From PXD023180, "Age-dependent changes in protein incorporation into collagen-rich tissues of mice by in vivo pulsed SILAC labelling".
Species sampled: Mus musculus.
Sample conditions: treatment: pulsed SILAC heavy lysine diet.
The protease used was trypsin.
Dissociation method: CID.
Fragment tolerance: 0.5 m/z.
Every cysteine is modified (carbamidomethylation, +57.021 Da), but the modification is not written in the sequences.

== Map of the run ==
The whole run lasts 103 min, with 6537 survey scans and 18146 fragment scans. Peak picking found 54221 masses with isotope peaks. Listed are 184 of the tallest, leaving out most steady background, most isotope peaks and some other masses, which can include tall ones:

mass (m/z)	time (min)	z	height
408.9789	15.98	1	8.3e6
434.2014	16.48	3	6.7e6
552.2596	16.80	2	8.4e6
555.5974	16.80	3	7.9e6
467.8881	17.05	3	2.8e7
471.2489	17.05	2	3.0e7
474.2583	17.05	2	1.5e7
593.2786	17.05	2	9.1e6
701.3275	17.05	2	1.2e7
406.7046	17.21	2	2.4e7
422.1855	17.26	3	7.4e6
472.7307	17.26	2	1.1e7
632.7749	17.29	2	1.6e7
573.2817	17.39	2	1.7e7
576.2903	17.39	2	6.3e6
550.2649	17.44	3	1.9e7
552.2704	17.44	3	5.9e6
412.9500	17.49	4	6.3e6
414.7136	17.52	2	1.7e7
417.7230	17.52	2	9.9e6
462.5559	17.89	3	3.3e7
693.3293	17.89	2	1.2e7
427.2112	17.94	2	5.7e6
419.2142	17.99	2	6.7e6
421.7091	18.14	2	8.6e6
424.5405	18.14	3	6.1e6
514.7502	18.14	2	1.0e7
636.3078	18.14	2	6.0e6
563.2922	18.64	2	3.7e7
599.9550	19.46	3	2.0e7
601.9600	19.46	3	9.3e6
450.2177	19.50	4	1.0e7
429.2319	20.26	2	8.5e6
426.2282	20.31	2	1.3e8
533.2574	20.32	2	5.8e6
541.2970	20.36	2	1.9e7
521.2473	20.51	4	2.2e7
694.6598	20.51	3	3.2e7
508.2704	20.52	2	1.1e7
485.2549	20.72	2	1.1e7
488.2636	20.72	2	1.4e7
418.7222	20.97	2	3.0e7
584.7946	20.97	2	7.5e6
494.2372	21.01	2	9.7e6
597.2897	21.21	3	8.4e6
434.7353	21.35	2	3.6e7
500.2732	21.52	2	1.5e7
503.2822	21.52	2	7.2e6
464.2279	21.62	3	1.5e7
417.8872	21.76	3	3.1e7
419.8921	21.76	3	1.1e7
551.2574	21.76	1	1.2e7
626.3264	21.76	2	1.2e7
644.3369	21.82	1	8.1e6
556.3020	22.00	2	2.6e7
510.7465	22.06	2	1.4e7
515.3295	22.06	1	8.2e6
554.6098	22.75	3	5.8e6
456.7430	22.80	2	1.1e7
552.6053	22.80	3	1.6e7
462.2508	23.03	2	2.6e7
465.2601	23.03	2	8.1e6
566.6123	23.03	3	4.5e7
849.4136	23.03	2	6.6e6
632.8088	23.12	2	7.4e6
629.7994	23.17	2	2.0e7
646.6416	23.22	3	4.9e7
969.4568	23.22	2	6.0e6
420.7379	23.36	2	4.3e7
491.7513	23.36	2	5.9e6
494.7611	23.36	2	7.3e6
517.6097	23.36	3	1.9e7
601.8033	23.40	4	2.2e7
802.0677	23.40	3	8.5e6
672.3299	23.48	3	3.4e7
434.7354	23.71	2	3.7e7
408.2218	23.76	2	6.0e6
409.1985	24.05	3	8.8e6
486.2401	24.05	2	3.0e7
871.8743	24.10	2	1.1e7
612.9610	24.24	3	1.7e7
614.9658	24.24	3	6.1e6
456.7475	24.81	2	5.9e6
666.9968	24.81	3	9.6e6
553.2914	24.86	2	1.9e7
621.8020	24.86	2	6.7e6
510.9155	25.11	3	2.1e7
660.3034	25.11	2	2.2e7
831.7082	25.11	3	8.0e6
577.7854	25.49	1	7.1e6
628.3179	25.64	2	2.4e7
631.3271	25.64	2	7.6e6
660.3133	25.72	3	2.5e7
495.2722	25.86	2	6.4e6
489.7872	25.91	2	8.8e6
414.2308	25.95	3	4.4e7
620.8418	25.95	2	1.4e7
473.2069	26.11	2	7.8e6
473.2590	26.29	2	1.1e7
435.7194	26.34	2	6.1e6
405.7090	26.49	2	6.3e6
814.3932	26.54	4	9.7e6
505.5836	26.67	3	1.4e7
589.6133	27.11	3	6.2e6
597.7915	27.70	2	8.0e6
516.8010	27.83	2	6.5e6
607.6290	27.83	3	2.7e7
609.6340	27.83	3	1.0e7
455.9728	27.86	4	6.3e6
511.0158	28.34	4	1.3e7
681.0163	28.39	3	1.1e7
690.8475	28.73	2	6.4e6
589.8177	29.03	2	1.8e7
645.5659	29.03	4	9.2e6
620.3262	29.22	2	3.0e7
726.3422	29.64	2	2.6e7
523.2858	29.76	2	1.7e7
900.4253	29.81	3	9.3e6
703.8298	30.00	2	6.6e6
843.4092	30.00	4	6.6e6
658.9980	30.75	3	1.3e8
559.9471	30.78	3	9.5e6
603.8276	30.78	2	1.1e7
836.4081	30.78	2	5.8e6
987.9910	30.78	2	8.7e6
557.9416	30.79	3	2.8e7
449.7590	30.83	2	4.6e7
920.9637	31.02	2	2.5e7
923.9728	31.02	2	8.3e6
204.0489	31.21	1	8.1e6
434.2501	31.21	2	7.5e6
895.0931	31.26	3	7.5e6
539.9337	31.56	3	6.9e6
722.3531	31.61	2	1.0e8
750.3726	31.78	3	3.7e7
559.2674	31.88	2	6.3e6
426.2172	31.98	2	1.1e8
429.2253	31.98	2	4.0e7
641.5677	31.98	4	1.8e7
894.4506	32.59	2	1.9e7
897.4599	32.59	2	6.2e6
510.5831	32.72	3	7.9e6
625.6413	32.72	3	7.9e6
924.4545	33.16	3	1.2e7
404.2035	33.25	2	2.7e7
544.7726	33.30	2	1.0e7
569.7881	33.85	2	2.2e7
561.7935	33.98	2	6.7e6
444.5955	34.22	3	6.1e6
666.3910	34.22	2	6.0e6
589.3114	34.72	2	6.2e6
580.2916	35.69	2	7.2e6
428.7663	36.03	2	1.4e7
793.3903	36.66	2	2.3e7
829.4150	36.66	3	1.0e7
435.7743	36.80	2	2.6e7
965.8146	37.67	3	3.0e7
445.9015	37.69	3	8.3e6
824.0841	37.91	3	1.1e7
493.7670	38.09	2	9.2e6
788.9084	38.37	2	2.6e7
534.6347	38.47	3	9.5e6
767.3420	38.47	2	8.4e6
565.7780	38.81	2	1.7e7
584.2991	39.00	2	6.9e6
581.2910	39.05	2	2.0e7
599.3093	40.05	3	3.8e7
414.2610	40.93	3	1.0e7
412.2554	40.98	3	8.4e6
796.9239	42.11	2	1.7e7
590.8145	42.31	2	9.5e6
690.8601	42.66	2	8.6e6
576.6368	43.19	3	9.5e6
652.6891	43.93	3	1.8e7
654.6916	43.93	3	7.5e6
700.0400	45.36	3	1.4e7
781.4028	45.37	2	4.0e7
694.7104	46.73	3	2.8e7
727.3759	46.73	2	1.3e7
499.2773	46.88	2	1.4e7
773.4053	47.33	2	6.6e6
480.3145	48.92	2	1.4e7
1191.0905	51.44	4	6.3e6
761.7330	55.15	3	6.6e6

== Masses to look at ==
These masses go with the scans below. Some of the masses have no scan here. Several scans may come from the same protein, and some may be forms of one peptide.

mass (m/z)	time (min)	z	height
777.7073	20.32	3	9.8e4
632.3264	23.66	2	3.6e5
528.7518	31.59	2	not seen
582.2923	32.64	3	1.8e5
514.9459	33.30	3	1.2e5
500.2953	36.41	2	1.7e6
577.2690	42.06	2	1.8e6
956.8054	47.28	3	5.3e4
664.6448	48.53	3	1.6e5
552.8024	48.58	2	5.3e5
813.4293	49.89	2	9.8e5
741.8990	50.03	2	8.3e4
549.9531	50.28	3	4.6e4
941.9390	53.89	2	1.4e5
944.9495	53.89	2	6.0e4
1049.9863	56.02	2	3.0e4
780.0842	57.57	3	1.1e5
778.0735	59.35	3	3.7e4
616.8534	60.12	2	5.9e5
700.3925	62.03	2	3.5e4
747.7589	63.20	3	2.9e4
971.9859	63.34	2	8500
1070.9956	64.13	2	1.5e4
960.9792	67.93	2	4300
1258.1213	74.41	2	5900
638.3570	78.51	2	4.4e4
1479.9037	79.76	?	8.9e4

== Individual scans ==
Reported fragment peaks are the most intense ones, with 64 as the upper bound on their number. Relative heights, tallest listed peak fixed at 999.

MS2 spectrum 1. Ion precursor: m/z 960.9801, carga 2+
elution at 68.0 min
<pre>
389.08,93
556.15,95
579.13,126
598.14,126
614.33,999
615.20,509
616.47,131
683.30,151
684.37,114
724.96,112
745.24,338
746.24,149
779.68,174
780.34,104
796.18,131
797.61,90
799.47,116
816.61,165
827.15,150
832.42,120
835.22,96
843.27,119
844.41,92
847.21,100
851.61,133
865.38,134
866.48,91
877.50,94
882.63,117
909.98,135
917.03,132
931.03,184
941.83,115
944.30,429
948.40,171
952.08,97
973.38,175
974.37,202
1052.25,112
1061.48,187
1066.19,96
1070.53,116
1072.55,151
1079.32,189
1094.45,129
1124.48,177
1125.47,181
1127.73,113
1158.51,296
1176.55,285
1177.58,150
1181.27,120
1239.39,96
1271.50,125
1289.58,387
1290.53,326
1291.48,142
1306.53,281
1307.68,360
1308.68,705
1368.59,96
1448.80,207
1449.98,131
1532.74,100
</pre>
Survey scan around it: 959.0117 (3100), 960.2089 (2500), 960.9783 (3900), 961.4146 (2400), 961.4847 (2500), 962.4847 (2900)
Labelled peaks:
389.08: y(3)
614.33: y(5)
745.24: y(6)
973.38: y(8)
1072.55: y(9)
1306.53: y(11)
948.40: b(8)
1176.55: b(10)
1307.68: b(11)
1532.74: b(13)
1158.51: b(10)-H2O
1289.58: b(11)-H2O or y(11)-NH3
952.08: parent-H2O²⁺
746.24: y(6) 13C
1177.58: b(10) 13C
Proposed sequence: TIDWVSFVEVMPQNQK
Confidence: confident, 99%
Protein: ATP synthase peripheral stalk subunit d, mitochondrial (Atp5pd, Q9DCX2)

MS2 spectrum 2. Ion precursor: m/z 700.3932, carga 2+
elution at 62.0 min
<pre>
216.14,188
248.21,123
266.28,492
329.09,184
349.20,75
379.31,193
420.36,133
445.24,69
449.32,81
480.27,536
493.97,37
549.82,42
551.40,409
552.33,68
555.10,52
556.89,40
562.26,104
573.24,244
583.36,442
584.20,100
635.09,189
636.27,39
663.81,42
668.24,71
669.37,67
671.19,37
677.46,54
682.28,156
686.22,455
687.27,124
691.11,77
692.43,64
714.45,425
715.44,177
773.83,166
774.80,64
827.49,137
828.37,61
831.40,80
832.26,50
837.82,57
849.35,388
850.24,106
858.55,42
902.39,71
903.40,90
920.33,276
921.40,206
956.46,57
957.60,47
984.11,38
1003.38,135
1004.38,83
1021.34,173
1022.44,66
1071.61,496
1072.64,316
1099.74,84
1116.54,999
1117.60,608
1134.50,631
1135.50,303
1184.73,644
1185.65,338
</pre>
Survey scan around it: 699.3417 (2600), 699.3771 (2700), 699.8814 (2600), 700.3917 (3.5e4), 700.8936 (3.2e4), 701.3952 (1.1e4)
Labelled peaks:
266.28: y(2)
379.31: y(3)
480.27: y(4)
551.40: y(5)
714.45: y(6)
827.49: y(7)
956.46: y(8)
1071.61: y(9)
1184.73: y(10)
216.14: b(2)
329.09: b(3)
573.24: b(5)
686.22: b(6)
849.35: b(7)
920.33: b(8)
1021.34: b(9)
1134.50: b(10)
635.09: b(11)²⁺
248.21: y(2)-H2O
555.10: b(5)-H2O
668.24: b(6)-H2O
831.40: b(7)-H2O
902.39: b(8)-H2O
903.40: b(8)-NH3
1003.38: b(9)-H2O
1116.54: b(10)-H2O
552.33: y(5) 13C
687.27: b(6) 13C
715.44: y(6) 13C
828.37: y(7) 13C
850.24: b(7) 13C
921.40: b(8) 13C
1004.38: b(9)-H2O 13C
1022.44: b(9) 13C
1072.64: y(9) 13C
1117.60: b(10)-H2O 13C
1135.50: b(10) 13C
1185.65: y(10) 13C
Proposed sequence: SQIDELYATIK(+6)I
Confidence: confident, 99%
Protein: Long-chain-fatty-acid--CoA ligase 1 (Acsl1, P41216)

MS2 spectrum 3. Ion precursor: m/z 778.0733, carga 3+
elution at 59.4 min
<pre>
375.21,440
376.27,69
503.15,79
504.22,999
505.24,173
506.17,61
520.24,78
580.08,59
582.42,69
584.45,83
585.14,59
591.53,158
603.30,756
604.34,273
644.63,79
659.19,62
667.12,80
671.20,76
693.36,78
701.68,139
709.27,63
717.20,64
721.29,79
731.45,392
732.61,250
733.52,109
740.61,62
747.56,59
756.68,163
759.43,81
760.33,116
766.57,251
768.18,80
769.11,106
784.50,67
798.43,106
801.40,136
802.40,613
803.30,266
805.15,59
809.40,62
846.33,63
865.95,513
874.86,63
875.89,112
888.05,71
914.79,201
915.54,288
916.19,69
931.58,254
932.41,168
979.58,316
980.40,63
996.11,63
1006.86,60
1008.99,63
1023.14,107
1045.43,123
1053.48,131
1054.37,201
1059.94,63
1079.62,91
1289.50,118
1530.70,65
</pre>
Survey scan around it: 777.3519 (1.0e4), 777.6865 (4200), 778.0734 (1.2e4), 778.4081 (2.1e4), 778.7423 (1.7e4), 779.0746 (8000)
Labelled peaks:
375.21: y(3)
504.22: y(4)
603.30: y(5)
731.45: y(6)
802.40: y(7)
874.86: y(15)²⁺
996.11: y(17)²⁺
1053.48: y(18)²⁺
584.45: b(5)
798.43: b(7)
701.68: b(12)²⁺
1530.70: b(13)
801.40: b(14)²⁺
914.79: b(16)²⁺
979.58: b(17)²⁺
1023.14: b(18)²⁺
1079.62: b(19)²⁺
784.50: y(7)-H2O
931.58: y(16)²⁺ or y(8)
376.27: y(3) 13C
505.24: y(4) 13C
604.34: y(5) 13C
803.30: y(7) 13C
Proposed sequence: ILDELTLCKSDLEAQVESLR
Confidence: confident, 99%
Protein: Keratin, type I cuticular Ha3-II (Krt33b, Q61897) (or a close relative)

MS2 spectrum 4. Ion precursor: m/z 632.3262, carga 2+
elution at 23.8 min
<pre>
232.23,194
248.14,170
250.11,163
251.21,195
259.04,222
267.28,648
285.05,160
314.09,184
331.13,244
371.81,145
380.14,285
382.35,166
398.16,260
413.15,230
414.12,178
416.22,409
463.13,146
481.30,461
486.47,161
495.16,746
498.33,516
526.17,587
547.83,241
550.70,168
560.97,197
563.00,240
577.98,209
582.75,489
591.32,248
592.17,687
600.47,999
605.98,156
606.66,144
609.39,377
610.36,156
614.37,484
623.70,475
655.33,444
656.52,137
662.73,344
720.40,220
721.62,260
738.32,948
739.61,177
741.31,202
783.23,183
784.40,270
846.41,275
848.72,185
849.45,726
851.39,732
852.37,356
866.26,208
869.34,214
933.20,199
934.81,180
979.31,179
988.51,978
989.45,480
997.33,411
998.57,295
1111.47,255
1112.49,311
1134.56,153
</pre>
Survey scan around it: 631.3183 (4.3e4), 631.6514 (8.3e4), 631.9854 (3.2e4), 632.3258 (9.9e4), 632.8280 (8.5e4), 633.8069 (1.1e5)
Labelled peaks:
267.28: y(2)
380.14: y(3)
481.30: y(4)
609.39: y(5)
738.32: y(6)
851.39: y(7)
988.51: y(8)
495.16: y(8)²⁺
413.15: b(3)
526.17: b(4)
655.33: b(5)
783.23: b(6)
997.33: b(8)
1111.47: b(9)
250.11: y(2)-NH3
591.32: y(5)-H2O
720.40: y(6)-H2O
259.04: b(2)-NH3
866.26: b(7)-H2O
979.31: b(8)-H2O
248.14: a(2)
623.70: parent-H2O²⁺
610.36: y(5) 13C
656.52: b(5) 13C
852.37: y(7) 13C
989.45: y(8) 13C
Proposed sequence: M(ox)QHLEQTLNK(+6)
Confidence: confident, 99%
Protein: Alpha-1-antitrypsin 1-5 (Serpina1e, Q00898) (or a close relative)

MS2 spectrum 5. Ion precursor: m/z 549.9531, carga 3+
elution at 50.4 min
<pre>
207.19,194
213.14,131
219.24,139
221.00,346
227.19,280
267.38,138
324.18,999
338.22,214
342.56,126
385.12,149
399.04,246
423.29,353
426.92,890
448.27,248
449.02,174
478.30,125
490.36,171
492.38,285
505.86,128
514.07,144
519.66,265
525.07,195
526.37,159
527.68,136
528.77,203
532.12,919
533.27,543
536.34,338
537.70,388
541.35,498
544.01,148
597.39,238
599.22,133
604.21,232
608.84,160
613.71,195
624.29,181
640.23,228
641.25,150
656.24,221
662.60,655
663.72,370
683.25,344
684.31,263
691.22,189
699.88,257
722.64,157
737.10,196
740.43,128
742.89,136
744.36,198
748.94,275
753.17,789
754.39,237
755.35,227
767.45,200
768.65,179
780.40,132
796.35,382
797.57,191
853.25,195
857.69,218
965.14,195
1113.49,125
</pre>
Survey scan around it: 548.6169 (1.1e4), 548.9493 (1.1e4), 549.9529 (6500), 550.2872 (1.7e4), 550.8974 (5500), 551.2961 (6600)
Labelled peaks:
423.29: y(4)
536.34: y(5)
683.25: y(6)
796.35: y(7)
399.04: y(7)²⁺
448.27: y(8)²⁺
526.37: b(5)
640.23: b(6)
753.17: b(7)
426.92: b(8)²⁺
613.71: b(11)²⁺
691.22: b(13)²⁺
324.18: y(3) or b(3)
662.60: y(12)²⁺ or b(12)²⁺
544.01: parent-H2O³⁺
Proposed sequence: DHADSNIVIM(ox)LVGNK(+6)
Confidence: confident, 99%
Protein: Ras-related protein Rab-11B (Rab11b, P46638) (or a close relative)

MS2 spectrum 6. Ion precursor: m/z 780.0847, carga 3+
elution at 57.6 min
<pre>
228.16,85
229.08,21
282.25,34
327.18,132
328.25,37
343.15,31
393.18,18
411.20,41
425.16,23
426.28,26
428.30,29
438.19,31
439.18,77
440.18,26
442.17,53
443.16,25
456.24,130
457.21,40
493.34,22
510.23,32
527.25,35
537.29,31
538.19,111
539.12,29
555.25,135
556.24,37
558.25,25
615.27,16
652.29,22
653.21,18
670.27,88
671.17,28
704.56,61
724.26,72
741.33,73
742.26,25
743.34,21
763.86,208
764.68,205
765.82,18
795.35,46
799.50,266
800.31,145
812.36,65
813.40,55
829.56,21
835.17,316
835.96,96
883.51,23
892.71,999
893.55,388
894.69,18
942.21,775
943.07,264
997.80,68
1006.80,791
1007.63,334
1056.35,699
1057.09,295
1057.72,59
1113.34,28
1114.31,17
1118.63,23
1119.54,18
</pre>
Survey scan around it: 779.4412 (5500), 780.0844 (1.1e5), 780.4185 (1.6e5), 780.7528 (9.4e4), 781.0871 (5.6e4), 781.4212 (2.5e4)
Labelled peaks:
763.86: y(13)²⁺
799.50: y(14)²⁺
835.17: y(15)²⁺
892.71: y(16)²⁺
942.21: y(17)²⁺
1006.80: y(18)²⁺
1056.35: y(19)²⁺
228.16: b(2)
327.18: b(3)
456.24: b(4)
555.25: b(5)
670.27: b(6)
741.33: b(7)
812.36: b(8)
438.19: b(4)-H2O
439.18: b(4)-NH3
537.29: b(5)-H2O
538.19: b(5)-NH3
652.29: b(6)-H2O
440.18: b(4)-NH3 13C
457.21: b(4) 13C
539.12: b(5)-NH3 13C
556.24: b(5) 13C
671.17: b(6) 13C
742.26: b(7) 13C
Proposed sequence: LNVEVDAAPTVDLNRVLNETR
Confidence: confident, 99%
Protein: Keratin, type I cuticular Ha3-II (Krt33b, Q61897) (or a close relative)

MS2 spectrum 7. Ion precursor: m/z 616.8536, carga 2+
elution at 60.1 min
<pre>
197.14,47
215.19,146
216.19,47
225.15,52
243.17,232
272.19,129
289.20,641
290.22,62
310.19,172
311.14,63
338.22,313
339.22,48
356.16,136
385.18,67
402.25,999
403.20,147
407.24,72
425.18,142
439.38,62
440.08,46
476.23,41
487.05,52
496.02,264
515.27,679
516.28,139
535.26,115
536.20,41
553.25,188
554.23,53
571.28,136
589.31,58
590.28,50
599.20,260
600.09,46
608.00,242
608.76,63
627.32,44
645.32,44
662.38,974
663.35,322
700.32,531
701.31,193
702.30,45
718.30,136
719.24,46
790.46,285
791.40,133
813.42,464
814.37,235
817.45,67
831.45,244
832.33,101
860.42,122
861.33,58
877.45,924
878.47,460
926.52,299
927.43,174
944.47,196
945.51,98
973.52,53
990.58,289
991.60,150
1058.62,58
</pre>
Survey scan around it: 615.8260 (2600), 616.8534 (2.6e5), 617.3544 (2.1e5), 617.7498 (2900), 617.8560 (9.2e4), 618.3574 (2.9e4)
Labelled peaks:
289.20: y(2)
402.25: y(3)
515.27: y(4)
662.38: y(5)
790.46: y(6)
877.45: y(7)
439.38: y(7)²⁺
990.58: y(8)
496.02: y(8)²⁺
243.17: b(2)
356.16: b(3)
571.28: b(5)
718.30: b(6)
831.45: b(7)
944.47: b(8)
1058.62: b(9)
272.19: y(2)-NH3
385.18: y(3)-NH3
645.32: y(5)-NH3
860.42: y(7)-NH3
973.52: y(8)-NH3
225.15: b(2)-H2O
338.22: b(3)-H2O
425.18: b(4)-H2O
553.25: b(5)-H2O
700.32: b(6)-H2O
813.42: b(7)-H2O
926.52: b(8)-H2O
215.19: a(2)
608.00: parent-H2O²⁺
403.20: y(3) 13C
516.28: y(4) 13C
663.35: y(5) 13C
719.24: b(6) 13C
791.40: y(6) 13C
814.37: b(7)-H2O 13C
832.33: b(7) 13C
861.33: y(7)-NH3 13C
878.47: y(7) 13C
927.43: b(8)-H2O 13C
945.51: b(8) 13C
991.60: y(8) 13C
Proposed sequence: ELISQFLLNR
Confidence: confident, 99%
Protein: Alpha-1-antitrypsin 1-4 (Serpina1d, Q00897)

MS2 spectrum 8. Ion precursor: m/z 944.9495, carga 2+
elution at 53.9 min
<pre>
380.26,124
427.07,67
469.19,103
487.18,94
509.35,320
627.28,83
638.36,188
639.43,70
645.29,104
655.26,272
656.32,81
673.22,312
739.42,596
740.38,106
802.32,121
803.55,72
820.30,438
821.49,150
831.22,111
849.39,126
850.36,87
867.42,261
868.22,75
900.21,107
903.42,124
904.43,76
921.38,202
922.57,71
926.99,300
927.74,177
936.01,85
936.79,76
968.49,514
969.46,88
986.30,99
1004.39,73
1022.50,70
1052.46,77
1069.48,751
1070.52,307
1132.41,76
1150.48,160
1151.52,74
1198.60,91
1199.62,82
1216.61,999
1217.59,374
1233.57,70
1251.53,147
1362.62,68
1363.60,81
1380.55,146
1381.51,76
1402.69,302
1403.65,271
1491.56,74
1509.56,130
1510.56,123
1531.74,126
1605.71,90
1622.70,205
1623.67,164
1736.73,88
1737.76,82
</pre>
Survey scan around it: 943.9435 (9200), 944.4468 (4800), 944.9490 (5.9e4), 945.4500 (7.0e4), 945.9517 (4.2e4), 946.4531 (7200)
Labelled peaks:
380.26: y(3)
509.35: y(4)
638.36: y(5)
739.42: y(6)
867.42: y(7)
968.49: y(8)
1069.48: y(9)
1216.61: y(10)
1402.69: y(11)
1531.74: y(12)
831.22: y(13)²⁺
487.18: b(4)
673.22: b(5)
820.30: b(6)
921.38: b(7)
1022.50: b(8)
1150.48: b(9)
1251.53: b(10)
1380.55: b(11)
1509.56: b(12)
1622.70: b(13)
1736.73: b(14)
849.39: y(7)-H2O
1052.46: y(9)-NH3
1198.60: y(10)-H2O
469.19: b(4)-H2O
655.26: b(5)-H2O
802.32: b(6)-H2O
903.42: b(7)-H2O
1004.39: b(8)-H2O
1132.41: b(9)-H2O
1233.57: b(10)-H2O
1362.62: b(11)-H2O
1363.60: b(11)-NH3
1491.56: b(12)-H2O
1605.71: b(13)-NH3
645.29: a(5)
936.01: parent-H2O²⁺
639.43: y(5) 13C
656.32: b(5)-H2O 13C
740.38: y(6) 13C
821.49: b(6) 13C
904.43: b(7)-H2O 13C
922.57: b(7) 13C
969.46: y(8) 13C
1070.52: y(9) 13C
1151.52: b(9) 13C
1199.62: y(10)-H2O 13C
1217.59: y(10) 13C
1381.51: b(11) 13C
1403.65: y(11) 13C
1510.56: b(12) 13C
1623.67: b(13) 13C
1737.76: b(14) 13C
Proposed sequence: EVEEWFTTQTEELNK(+6)
Confidence: confident, 99%
Protein: Keratin, type I cuticular Ha3-II (Krt33b, Q61897) (or a close relative)

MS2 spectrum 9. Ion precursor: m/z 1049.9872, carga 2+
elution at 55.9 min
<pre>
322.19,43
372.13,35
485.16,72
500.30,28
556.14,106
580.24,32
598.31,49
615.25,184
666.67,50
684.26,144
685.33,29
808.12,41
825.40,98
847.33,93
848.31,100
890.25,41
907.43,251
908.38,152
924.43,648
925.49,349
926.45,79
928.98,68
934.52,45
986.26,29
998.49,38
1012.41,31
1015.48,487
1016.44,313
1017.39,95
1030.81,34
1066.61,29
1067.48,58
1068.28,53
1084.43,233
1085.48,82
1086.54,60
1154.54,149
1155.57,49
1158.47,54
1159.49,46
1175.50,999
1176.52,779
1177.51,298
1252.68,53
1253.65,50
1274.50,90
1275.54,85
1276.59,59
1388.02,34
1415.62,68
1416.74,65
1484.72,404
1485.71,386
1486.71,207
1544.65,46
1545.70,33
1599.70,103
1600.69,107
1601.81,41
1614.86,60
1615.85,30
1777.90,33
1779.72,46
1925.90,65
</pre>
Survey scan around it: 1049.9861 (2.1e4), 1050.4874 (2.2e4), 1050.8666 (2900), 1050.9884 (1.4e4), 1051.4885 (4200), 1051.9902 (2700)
Labelled peaks:
322.19: y(2)
485.16: y(3)
556.14: y(4)
684.26: y(5)
847.33: y(6)
1015.48: y(8)
1175.50: y(9)
1274.50: y(10)
1484.72: y(12)
1599.70: y(13)
928.98: y(15)²⁺
372.13: b(3)
500.30: b(4)
615.25: b(5)
825.40: b(7)
924.43: b(8)
1084.43: b(9)
1252.68: b(11)
1415.62: b(12)
1614.86: b(14)
1777.90: b(15)
998.49: y(8)-NH3
1158.47: y(9)-NH3
598.31: b(5)-NH3
907.43: b(8)-NH3
1067.48: b(9)-NH3
685.33: y(5) 13C
908.38: b(8)-NH3 13C
925.49: b(8) 13C
1016.44: y(8) 13C
1085.48: b(9) 13C
1159.49: y(9)-NH3 13C
1176.52: y(9) 13C
1253.65: b(11) 13C
1275.54: y(10) 13C
1416.74: b(12) 13C
1485.71: y(12) 13C
1600.69: y(13) 13C
1615.85: b(14) 13C
Proposed sequence: NQQ(deam)QDPLVCPAYQAYFR
Confidence: leaning, 70%
Alternatives: NQ(deam)QQDPLVCPAYQAYFR (doubtful, 15%); NQQQ(deam)DPLVCPAYQAYFR (doubtful, 10%)
Protein: Keratin, type I cuticular Ha3-II (Krt33b, Q61897) (or a close relative)

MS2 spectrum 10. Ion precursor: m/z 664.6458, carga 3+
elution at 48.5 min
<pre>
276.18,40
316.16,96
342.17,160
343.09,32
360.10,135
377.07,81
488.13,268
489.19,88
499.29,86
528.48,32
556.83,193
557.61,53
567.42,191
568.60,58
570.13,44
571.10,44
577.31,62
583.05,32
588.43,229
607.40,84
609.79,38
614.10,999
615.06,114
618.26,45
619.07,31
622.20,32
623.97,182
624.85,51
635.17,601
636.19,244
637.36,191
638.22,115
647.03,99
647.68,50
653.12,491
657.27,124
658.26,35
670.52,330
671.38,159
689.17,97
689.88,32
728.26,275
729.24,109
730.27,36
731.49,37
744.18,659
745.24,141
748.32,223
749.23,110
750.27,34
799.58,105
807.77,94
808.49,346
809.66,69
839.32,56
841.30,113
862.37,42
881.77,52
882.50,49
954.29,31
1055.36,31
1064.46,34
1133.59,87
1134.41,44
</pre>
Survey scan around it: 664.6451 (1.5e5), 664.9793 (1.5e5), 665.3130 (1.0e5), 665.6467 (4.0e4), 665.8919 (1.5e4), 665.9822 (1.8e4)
Labelled peaks:
276.18: y(2)
570.13: y(4)
657.27: y(5)
728.26: y(6)
841.30: y(7)
499.29: y(8)²⁺
556.83: y(9)²⁺
614.10: y(10)²⁺
670.52: y(11)²⁺
744.18: y(12)²⁺
807.77: y(13)²⁺
653.12: b(5)
360.10: b(3)-H2O
488.13: b(4)-H2O
635.17: b(5)-H2O
748.32: b(6)-H2O
862.37: b(7)-H2O
567.42: b(9)-H2O²⁺
623.97: b(10)-H2O²⁺
489.19: b(4)-H2O 13C
658.26: y(5) 13C
729.24: y(6) 13C
749.23: b(6)-H2O 13C
Proposed sequence: ETM(ox)QFLNDRLASYMEK
Confidence: confident, 99%
Protein: Keratin, type I cuticular Ha3-II (Krt33b, Q61897) (or a close relative)

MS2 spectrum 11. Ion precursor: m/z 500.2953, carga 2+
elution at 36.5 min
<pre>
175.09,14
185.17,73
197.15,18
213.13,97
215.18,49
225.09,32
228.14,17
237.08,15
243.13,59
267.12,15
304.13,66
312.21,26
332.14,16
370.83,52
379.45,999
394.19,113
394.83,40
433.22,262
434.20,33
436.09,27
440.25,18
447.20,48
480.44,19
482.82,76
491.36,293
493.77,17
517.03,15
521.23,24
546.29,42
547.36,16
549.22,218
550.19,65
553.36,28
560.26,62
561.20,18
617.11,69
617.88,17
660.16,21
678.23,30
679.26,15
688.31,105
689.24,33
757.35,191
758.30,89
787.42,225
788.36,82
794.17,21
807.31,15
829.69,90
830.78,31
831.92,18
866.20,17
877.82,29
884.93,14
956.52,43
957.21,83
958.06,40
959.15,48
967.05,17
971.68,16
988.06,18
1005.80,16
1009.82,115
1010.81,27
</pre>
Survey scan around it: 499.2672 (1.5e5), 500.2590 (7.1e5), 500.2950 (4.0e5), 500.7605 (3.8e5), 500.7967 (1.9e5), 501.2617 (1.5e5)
Labelled peaks:
332.14: y(3)
447.20: y(4)
560.26: y(5)
688.31: y(6)
787.42: y(7)
394.19: y(7)²⁺
213.13: b(2)
312.21: b(3)
440.25: b(4)
553.36: b(5)
185.17: a(2)
491.36: parent-H2O²⁺
561.20: y(5) 13C
689.24: y(6) 13C
788.36: y(7) 13C
Proposed sequence: LVVQIDNAK
Confidence: confident, 99%
Protein: Keratin, type I cuticular Ha3-II (Krt33b, Q61897) (or a close relative)

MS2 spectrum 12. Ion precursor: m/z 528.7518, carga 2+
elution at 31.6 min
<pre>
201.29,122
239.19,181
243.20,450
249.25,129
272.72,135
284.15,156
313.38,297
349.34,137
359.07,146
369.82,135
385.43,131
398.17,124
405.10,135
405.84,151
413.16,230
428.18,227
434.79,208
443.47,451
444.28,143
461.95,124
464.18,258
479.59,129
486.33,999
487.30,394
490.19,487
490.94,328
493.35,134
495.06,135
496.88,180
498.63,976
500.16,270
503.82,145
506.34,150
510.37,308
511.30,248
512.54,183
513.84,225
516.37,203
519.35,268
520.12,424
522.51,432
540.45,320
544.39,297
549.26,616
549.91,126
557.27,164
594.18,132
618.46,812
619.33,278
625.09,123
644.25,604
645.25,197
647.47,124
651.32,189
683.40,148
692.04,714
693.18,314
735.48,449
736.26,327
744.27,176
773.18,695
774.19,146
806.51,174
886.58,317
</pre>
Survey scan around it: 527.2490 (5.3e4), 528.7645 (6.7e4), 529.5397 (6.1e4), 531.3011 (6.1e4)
Labelled peaks:
428.18: y(3)
557.27: y(4)
644.25: y(5)
773.18: y(6)
886.58: y(7)
284.15: b(3)
413.16: b(4)
500.16: b(5)
744.27: b(7)
520.12: parent-H2O²⁺
645.25: y(5) 13C
774.19: y(6) 13C
Proposed sequence: GLLESEDCK(+6)
Confidence: confident, 99%
Protein: Keratin, type I cuticular Ha3-II (Krt33b, Q61897) (or a close relative)

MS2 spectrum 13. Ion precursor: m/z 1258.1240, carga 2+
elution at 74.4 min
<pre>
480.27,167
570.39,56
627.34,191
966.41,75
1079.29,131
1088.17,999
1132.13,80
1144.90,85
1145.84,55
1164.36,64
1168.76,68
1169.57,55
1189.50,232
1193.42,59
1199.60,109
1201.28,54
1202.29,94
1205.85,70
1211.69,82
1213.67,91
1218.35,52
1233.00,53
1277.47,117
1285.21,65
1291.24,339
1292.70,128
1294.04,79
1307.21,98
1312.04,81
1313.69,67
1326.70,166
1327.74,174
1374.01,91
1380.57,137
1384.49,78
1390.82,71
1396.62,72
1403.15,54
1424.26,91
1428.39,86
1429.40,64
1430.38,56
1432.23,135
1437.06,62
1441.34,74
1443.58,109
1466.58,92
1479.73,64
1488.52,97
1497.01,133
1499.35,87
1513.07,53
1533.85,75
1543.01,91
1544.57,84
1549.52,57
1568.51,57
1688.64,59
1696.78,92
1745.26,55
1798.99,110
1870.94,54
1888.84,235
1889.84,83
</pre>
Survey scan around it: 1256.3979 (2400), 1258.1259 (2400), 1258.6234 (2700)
Labelled peaks:
480.27: y(4)
627.34: y(5)
1211.69: y(10)
1326.70: y(11)
1088.17: y(18)²⁺
1144.90: y(19)²⁺
1201.28: y(20)²⁺
1189.50: b(10)
1888.84: b(16)
1798.99: y(15)-NH3
1870.94: b(16)-H2O
1327.74: y(11) 13C
1889.84: b(16) 13C
Proposed sequence: NIIPFDQM(ox)TIDDLNEIFPETK(+6)
Confidence: leaning, 75%
Alternatives: NIIP(ox)FDQMTIDDLNEIFPETK(+6) (doubtful, 15%)
Protein: ATP synthase peripheral stalk subunit d, mitochondrial (Atp5pd, Q9DCX2)

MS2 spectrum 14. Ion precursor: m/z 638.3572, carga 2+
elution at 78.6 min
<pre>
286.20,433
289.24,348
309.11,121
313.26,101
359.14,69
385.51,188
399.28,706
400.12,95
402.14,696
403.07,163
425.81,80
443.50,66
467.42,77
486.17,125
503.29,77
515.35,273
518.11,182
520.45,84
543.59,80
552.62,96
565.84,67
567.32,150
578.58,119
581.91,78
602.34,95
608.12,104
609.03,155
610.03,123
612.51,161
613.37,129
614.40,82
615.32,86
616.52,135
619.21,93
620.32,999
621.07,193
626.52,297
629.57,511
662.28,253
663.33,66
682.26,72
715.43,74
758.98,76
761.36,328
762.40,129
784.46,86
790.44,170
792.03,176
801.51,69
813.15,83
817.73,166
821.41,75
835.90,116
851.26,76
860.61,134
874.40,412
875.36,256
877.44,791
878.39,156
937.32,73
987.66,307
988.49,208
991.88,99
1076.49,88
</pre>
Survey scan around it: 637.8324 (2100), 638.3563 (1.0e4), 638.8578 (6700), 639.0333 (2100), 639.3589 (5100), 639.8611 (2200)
Relative to scan 7, the neutral mass is about 43.01 Da heavier. Recurring here: that scan's y(2), y(3), y(4), y(5), y(6) and y(7). Moved by the same mass: that scan's b(2) to 286.20, b(3) to 399.28, b(6) to 761.36, b(7) to 874.40, b(8) to 987.66.
Labelled peaks:
289.24: y(2)
402.14: y(3)
515.35: y(4)
662.28: y(5)
790.44: y(6)
877.44: y(7)
286.20: b(2)
399.28: b(3)
486.17: b(4)
761.36: b(6)
874.40: b(7)
987.66: b(8)
629.57: parent-H2O²⁺
400.12: b(3) 13C
403.07: y(3) 13C
663.33: y(5) 13C
762.40: b(6) 13C
875.36: b(7) 13C
878.39: y(7) 13C
988.49: b(8) 13C
Proposed sequence: (carb)-ELISQFLLNR
Confidence: fairly confident, 90%
Protein: Alpha-1-antitrypsin 1-4 (Serpina1d, Q00897)

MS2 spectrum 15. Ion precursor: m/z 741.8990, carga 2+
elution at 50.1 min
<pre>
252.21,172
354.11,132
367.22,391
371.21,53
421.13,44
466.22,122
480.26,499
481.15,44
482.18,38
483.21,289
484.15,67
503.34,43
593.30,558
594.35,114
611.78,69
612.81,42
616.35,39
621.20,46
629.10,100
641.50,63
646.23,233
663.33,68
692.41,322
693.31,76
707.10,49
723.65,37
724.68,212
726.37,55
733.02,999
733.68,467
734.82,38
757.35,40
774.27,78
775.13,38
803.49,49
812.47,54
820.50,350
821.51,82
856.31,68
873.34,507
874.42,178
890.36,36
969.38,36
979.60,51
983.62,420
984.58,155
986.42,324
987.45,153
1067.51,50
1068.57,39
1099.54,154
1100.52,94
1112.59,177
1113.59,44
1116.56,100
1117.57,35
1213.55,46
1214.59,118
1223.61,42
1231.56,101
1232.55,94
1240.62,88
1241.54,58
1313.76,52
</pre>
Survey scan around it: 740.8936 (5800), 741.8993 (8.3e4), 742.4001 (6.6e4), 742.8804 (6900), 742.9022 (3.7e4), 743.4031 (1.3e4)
Labelled peaks:
252.21: y(2)
367.22: y(3)
480.26: y(4)
593.30: y(5)
692.41: y(6)
820.50: y(7)
983.62: y(8)
1112.59: y(9)
1240.62: y(10)
371.21: b(3)
663.33: b(5)
890.36: b(7)
1116.56: b(9)
1231.56: b(10)
803.49: y(7)-NH3
1223.61: y(10)-NH3
354.11: b(3)-NH3
646.23: b(5)-NH3
774.27: b(6)-NH3
873.34: b(7)-NH3
986.42: b(8)-NH3
1099.54: b(9)-NH3
1213.55: b(10)-H2O
1214.59: b(10)-NH3
483.21: b(4)-NH3 or y(8)-H2O²⁺
733.02: parent-H2O²⁺
733.68: parent-NH3²⁺
481.15: y(4) 13C
594.35: y(5) 13C
693.31: y(6) 13C
775.13: b(6)-NH3 13C
821.51: y(7) 13C
874.42: b(7)-NH3 13C
984.58: y(8) 13C
987.45: b(8)-NH3 13C
1100.52: b(9)-NH3 13C
1113.59: y(9) 13C
1117.57: b(9) 13C
1232.55: b(10) 13C
1241.54: y(10) 13C
Proposed sequence: QNQEYQVLLDVK(+6)
Confidence: confident, 99%
Protein: Keratin, type I cuticular Ha3-II (Krt33b, Q61897) (or a close relative)

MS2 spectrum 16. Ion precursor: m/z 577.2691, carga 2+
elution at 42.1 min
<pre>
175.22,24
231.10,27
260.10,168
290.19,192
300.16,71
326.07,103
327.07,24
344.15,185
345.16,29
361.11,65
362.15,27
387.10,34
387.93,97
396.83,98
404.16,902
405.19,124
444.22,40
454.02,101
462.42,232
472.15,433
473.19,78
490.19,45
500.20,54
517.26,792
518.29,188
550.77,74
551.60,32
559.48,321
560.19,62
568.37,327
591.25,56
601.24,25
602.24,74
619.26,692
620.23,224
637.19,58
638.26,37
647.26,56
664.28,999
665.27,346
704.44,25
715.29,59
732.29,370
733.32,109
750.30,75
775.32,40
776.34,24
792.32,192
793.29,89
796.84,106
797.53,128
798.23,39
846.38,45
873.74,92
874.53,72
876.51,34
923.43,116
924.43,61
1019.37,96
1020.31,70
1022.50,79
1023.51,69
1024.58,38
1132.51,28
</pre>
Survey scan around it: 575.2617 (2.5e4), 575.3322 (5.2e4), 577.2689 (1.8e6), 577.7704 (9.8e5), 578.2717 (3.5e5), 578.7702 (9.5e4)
Labelled peaks:
175.22: y(1)
290.19: y(2)
404.16: y(3)
517.26: y(4)
664.28: y(5)
792.32: y(6)
396.83: y(6)²⁺
923.43: y(7)
462.42: y(7)²⁺
231.10: b(2)
362.15: b(3)
490.19: b(4)
637.19: b(5)
750.30: b(6)
387.10: y(3)-NH3
500.20: y(4)-NH3
647.26: y(5)-NH3
775.32: y(6)-NH3
387.93: y(6)-H2O²⁺
344.15: b(3)-H2O
472.15: b(4)-H2O
619.26: b(5)-H2O
732.29: b(6)-H2O
846.38: b(7)-H2O
568.37: parent-H2O²⁺
405.19: y(3) 13C
518.29: y(4) 13C
665.27: y(5) 13C
776.34: y(6)-NH3 13C
793.29: y(6) 13C
924.43: y(7) 13C
Proposed sequence: ETMQFLNDR
Confidence: confident, 99%
Protein: Keratin, type I cuticular Ha3-II (Krt33b, Q61897) (or a close relative)

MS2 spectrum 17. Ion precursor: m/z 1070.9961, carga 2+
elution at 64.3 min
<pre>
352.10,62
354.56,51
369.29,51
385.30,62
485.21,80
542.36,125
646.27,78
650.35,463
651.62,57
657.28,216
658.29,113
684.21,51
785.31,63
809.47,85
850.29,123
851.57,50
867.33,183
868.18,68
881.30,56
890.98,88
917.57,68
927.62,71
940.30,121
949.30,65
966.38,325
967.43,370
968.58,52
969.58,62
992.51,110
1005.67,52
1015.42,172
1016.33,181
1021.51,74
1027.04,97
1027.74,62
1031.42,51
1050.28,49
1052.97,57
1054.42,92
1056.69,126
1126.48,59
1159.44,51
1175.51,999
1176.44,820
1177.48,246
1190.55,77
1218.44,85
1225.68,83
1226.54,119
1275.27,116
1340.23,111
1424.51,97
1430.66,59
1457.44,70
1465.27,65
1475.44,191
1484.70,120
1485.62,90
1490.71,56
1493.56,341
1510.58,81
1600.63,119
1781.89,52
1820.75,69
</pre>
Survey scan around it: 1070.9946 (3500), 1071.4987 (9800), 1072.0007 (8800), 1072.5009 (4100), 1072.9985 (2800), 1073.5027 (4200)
Labelled peaks:
485.21: y(3)
684.21: y(5)
1015.42: y(8)
1175.51: y(9)
1484.70: y(12)
992.51: y(16)²⁺
542.36: b(4)
657.28: b(5)
867.33: b(7)
966.38: b(8)
1126.48: b(9)
850.29: b(7)-NH3
949.30: b(8)-NH3
658.29: b(5) 13C
868.18: b(7) 13C
1176.44: y(9) 13C
1485.62: y(12) 13C
Proposed sequence: (carb)-NQQQDPLVCPAYQAYFR
Confidence: fairly confident, 85%
Alternatives: anything else (doubtful, 15%)
Protein: Keratin, type I cuticular Ha3-II (Krt33b, Q61897) (or a close relative)

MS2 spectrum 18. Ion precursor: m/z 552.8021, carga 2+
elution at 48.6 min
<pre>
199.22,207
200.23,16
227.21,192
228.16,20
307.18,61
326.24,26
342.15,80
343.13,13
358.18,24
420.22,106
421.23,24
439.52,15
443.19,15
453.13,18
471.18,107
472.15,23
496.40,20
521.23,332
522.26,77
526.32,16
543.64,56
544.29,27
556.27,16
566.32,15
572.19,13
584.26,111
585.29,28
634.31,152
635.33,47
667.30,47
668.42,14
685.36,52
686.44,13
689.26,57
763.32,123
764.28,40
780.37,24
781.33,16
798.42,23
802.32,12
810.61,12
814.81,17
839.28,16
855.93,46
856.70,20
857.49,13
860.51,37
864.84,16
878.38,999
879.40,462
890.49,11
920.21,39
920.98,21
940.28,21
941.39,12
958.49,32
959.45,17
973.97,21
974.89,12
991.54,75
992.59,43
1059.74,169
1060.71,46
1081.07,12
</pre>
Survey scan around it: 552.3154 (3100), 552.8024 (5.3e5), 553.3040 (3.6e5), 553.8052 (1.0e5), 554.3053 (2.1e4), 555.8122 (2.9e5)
Labelled peaks:
307.18: y(2)
420.22: y(3)
521.23: y(4)
634.31: y(5)
763.32: y(6)
878.38: y(7)
991.54: y(8)
227.21: b(2)
342.15: b(3)
471.18: b(4)
584.26: b(5)
685.36: b(6)
798.42: b(7)
958.49: b(8)
860.51: y(7)-H2O
667.30: b(6)-H2O
780.37: b(7)-H2O
199.22: a(2)
421.23: y(3) 13C
472.15: b(4) 13C
522.26: y(4) 13C
585.29: b(5) 13C
635.33: y(5) 13C
668.42: b(6)-H2O 13C
686.44: b(6) 13C
764.28: y(6) 13C
879.40: y(7) 13C
959.45: b(8) 13C
992.59: y(8) 13C
Proposed sequence: ILDELTLCK
Confidence: confident, 99%
Protein: Keratin, type I cuticular Ha3-II (Krt33b, Q61897) (or a close relative)

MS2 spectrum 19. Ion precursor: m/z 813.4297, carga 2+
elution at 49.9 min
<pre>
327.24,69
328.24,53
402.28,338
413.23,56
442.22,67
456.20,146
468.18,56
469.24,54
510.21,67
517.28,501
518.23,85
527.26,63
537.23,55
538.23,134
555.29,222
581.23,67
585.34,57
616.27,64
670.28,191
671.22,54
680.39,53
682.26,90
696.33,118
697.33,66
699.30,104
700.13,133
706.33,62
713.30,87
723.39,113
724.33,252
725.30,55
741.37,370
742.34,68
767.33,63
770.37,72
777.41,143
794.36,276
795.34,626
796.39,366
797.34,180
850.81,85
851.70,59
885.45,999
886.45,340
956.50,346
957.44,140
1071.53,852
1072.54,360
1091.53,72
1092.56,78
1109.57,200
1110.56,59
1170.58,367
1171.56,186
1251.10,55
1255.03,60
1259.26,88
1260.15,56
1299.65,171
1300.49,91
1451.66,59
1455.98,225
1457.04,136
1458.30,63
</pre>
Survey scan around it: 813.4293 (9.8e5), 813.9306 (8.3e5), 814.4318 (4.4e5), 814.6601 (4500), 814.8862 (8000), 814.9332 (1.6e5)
Against scan 6, this peptide measures about 712.39 Da lighter. Recurring here: that scan's b(3), b(4), b(5), b(6) and b(7). Shifted by that mass, divided by the ion's charge: that scan's y(19)²⁺ to 700.13 (y(13)²⁺ here).
Labelled peaks:
402.28: y(3)
517.28: y(4)
616.27: y(5)
885.45: y(8)
956.50: y(9)
1071.53: y(10)
1170.58: y(11)
1299.65: y(12)
700.13: y(13)²⁺
327.24: b(3)
456.20: b(4)
555.29: b(5)
670.28: b(6)
741.37: b(7)
1109.57: b(11)
1451.66: b(14)
699.30: y(6)-H2O
537.23: b(5)-H2O
538.23: b(5)-NH3
723.39: b(7)-H2O
724.33: b(7)-NH3
794.36: b(8)-H2O
795.34: b(8)-NH3
1091.53: b(11)-H2O
1092.56: b(11)-NH3
527.26: a(5)
518.23: y(4) 13C
671.22: b(6) 13C
725.30: b(7)-NH3 13C
742.34: b(7) 13C
796.39: b(8)-NH3 13C
886.45: y(8) 13C
957.44: y(9) 13C
1072.54: y(10) 13C
1110.56: b(11) 13C
1171.56: y(11) 13C
1300.49: y(12) 13C
Proposed sequence: LNVEVDAAPTVDLNR
Confidence: confident, 99%
Protein: Keratin, type I cuticular Ha3-II (Krt33b, Q61897) (or a close relative)

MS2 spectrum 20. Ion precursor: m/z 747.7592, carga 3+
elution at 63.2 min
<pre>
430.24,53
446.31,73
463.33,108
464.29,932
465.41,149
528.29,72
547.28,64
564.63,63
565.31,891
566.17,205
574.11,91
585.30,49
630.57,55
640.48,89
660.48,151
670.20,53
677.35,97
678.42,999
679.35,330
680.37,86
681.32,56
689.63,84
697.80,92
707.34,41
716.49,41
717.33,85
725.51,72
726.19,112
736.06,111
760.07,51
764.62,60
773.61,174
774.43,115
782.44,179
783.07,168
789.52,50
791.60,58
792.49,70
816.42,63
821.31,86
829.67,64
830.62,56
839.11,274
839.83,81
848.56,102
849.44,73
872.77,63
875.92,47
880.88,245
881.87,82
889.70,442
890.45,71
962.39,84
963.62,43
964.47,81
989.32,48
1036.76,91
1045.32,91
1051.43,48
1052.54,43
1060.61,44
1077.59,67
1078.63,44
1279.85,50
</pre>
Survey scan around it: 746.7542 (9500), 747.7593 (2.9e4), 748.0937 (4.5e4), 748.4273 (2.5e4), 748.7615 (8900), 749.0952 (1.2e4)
Labelled peaks:
464.29: y(4)
565.31: y(5)
678.42: y(6)
791.60: y(7)
848.56: y(8)
962.39: y(9)
1077.59: y(10)
964.47: b(9)
1051.43: b(10)
640.48: b(12)²⁺
697.80: b(13)²⁺
726.19: b(14)²⁺
782.44: b(15)²⁺
839.11: b(16)²⁺
889.70: b(17)²⁺
1045.32: b(20)²⁺
446.31: y(4)-H2O
660.48: y(6)-H2O
1060.61: y(10)-NH3
717.33: b(14)-NH3²⁺ or b(14)-H2O²⁺
773.61: b(15)-H2O²⁺ or y(7)-H2O
465.41: y(4) 13C
566.17: y(5) 13C
679.35: y(6) 13C
1078.63: y(10) 13C
Proposed sequence: GIAVHPELFSIDNGLLTPTLK(+6)
Confidence: confident, 99%
Protein: Long-chain-fatty-acid--CoA ligase 1 (Acsl1, P41216)

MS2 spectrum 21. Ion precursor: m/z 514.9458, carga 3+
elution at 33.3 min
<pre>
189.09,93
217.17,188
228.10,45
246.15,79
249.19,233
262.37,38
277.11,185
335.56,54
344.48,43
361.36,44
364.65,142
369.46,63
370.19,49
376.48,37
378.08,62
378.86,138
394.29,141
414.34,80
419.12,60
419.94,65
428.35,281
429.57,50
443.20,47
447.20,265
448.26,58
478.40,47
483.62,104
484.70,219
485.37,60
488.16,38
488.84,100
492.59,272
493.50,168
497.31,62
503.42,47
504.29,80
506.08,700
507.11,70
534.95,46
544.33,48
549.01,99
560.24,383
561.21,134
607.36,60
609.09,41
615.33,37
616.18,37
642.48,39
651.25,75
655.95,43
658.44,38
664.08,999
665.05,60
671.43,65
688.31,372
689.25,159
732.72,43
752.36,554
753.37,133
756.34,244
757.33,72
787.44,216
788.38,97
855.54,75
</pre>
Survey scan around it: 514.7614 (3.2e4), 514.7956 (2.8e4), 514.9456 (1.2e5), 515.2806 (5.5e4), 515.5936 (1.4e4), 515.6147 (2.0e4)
Compared with scan 11, this peptide measures about 543.24 Da heavier. The peaks in common include that scan's y(4), y(5), y(6), y(7) and y(7)²⁺. Moved by the same mass: that scan's b(2) to 756.34 (b(7) here), b(3) to 855.54 (b(8) here).
Labelled peaks:
447.20: y(4)
560.24: y(5)
688.31: y(6)
787.44: y(7)
394.29: y(7)²⁺
664.08: y(12)²⁺
217.17: b(2)
544.33: b(5)
756.34: b(7)
378.86: b(7)²⁺
855.54: b(8)
428.35: b(8)²⁺
492.59: b(9)²⁺
549.01: b(10)²⁺
189.09: a(2)
448.26: y(4) 13C
561.21: y(5) 13C
689.25: y(6) 13C
757.33: b(7) 13C
788.38: y(7) 13C
Proposed sequence: SENGRLVVQIDNAK
Confidence: fairly confident, 90%
Protein: Keratin, type I cuticular Ha3-II (Krt33b, Q61897) (or a close relative)

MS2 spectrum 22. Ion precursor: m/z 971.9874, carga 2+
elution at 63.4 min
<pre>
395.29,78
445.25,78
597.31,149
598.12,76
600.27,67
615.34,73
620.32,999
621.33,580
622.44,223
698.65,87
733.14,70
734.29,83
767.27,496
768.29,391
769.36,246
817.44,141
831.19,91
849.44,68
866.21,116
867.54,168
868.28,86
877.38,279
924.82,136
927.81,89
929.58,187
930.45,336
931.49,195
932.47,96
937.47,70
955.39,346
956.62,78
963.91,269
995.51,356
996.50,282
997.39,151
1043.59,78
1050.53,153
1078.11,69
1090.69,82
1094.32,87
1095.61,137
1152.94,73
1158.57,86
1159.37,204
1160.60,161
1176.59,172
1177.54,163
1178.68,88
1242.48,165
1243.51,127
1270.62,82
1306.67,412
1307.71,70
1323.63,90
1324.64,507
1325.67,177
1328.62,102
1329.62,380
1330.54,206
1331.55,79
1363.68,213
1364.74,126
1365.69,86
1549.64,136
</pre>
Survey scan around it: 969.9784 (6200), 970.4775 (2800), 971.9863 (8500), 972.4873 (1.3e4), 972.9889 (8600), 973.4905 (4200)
Compared with scan 1, the neutral mass is about 22.01 Da heavier. The peaks in common include scan 1's b(10). Shifted by that mass: scan 1's y(6) to 767.27, y(8) to 995.51, y(9) to 1094.32, y(11) to 1328.62.
Labelled peaks:
395.29: y(3)
620.32: y(5)
767.27: y(6)
866.21: y(7)
995.51: y(8)
1094.32: y(9)
1328.62: y(11)
615.34: b(5)
1176.59: b(10)
1323.63: b(11)
597.31: b(5)-H2O
930.45: b(8)-H2O
1158.57: b(10)-H2O
598.12: b(5)-H2O 13C
931.49: b(8)-H2O 13C
996.50: y(8) 13C
Proposed sequence: TIDWVSFVEVM(ox)PQNQK(+6)
Confidence: confident, 99%
Protein: ATP synthase peripheral stalk subunit d, mitochondrial (Atp5pd, Q9DCX2)

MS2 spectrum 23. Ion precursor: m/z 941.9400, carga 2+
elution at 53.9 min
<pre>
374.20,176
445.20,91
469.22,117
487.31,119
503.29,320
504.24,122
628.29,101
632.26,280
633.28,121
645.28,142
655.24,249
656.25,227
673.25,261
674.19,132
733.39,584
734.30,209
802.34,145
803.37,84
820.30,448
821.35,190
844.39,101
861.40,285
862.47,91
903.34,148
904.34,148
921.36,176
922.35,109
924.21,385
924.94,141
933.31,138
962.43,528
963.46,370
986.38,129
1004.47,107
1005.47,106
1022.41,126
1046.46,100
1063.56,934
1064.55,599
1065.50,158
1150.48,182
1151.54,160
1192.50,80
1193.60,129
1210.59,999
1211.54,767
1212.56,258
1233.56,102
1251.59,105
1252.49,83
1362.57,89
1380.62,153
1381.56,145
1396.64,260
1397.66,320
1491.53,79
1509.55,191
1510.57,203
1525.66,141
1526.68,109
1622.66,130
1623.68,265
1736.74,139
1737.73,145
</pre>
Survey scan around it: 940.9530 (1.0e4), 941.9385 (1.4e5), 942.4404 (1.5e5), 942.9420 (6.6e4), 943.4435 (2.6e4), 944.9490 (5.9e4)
Against scan 8, the neutral mass is about 6.02 Da lighter. Shared peaks include that scan's b(7), b(8), b(9), b(10), b(11), b(12), b(13) and b(14). Moved by the same mass: that scan's y(3) to 374.20, y(4) to 503.29, y(5) to 632.26, y(6) to 733.39, y(7) to 861.40.
Labelled peaks:
374.20: y(3)
503.29: y(4)
632.26: y(5)
733.39: y(6)
861.40: y(7)
962.43: y(8)
1063.56: y(9)
1210.59: y(10)
1396.64: y(11)
1525.66: y(12)
487.31: b(4)
673.25: b(5)
820.30: b(6)
921.36: b(7)
1022.41: b(8)
1150.48: b(9)
1251.59: b(10)
1380.62: b(11)
1509.55: b(12)
1622.66: b(13)
1736.74: b(14)
844.39: y(7)-NH3
1046.46: y(9)-NH3
469.22: b(4)-H2O
655.24: b(5)-H2O
802.34: b(6)-H2O
903.34: b(7)-H2O
1004.47: b(8)-H2O
1233.56: b(10)-H2O
1362.57: b(11)-H2O
1491.53: b(12)-H2O
645.28: a(5)
504.24: y(4) 13C
633.28: y(5) 13C
674.19: b(5) 13C
734.30: y(6) 13C
803.37: b(6)-H2O 13C
821.35: b(6) 13C
862.47: y(7) 13C
922.35: b(7) 13C
963.46: y(8) 13C
1064.55: y(9) 13C
1151.54: b(9) 13C
1211.54: y(10) 13C
1252.49: b(10) 13C
1381.56: b(11) 13C
1510.57: b(12) 13C
1526.68: y(12) 13C
1737.73: b(14) 13C
Proposed sequence: EVEEWFTTQTEELNK
Confidence: confident, 99%
Protein: Keratin, type I cuticular Ha3-II (Krt33b, Q61897) (or a close relative)

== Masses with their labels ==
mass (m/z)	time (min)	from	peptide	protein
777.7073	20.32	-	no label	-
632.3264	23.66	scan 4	M(ox)QHLEQTLNK(+6)	Serpina1e (or a close relative)
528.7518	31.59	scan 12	GLLESEDCK(+6)	Krt33b (or a close relative)
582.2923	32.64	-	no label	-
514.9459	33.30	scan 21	SENGRLVVQIDNAK	Krt33b (or a close relative)
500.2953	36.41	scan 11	LVVQIDNAK	Krt33b (or a close relative)
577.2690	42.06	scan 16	ETMQFLNDR	Krt33b (or a close relative)
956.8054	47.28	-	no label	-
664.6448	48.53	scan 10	ETM(ox)QFLNDRLASYMEK	Krt33b (or a close relative)
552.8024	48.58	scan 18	ILDELTLCK	Krt33b (or a close relative)
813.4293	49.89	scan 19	LNVEVDAAPTVDLNR	Krt33b (or a close relative)
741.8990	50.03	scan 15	QNQEYQVLLDVK(+6)	Krt33b (or a close relative)
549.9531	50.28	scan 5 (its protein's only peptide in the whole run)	DHADSNIVIM(ox)LVGNK(+6)	Rab11b (or a close relative) (rests on one peptide)
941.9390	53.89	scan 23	EVEEWFTTQTEELNK	Krt33b (or a close relative)
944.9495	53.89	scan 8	EVEEWFTTQTEELNK(+6)	Krt33b (or a close relative)
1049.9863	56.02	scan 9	NQQ(deam)QDPLVCPAYQAYFR (site uncertain)	Krt33b (or a close relative)
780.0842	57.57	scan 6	LNVEVDAAPTVDLNRVLNETR	Krt33b (or a close relative)
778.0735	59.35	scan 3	ILDELTLCKSDLEAQVESLR	Krt33b (or a close relative)
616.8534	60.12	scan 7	ELISQFLLNR	Serpina1d
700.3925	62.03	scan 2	SQIDELYATIK(+6)I	Acsl1
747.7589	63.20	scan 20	GIAVHPELFSIDNGLLTPTLK(+6)	Acsl1
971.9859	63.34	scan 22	TIDWVSFVEVM(ox)PQNQK(+6)	Atp5pd
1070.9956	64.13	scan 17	(carb)-NQQQDPLVCPAYQAYFR	Krt33b (or a close relative)
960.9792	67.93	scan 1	TIDWVSFVEVMPQNQK	Atp5pd
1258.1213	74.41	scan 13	NIIPFDQM(ox)TIDDLNEIFPETK(+6) (site uncertain)	Atp5pd
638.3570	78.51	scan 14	(carb)-ELISQFLLNR	Serpina1d
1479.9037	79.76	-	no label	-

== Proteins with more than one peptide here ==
- Scans 1, 13 and 22: 2 peptides of ATP synthase peripheral stalk subunit d, mitochondrial (Atp5pd, Q9DCX2). These scans cover residues 10-25 and 124-144 of its 161 residues.
- Scans 2 and 20: 2 peptides of Long-chain-fatty-acid--CoA ligase 1 (Acsl1, P41216). These scans cover residues 656-676 and 688-699 of its 699 residues.
- Scans 3, 6, 8, 9, 10, 11, 12, 15, 16, 17, 18, 19, 21 and 23: 12 peptides of Keratin, type I cuticular Ha3-II (Krt33b, Q61897). These scans cover residues 58-73, 92-108, 122-135, 165-184, 209-229, 242-256, 335-346 and 358-366 of its 404 residues. 11 of the peptides could also come from a close relative.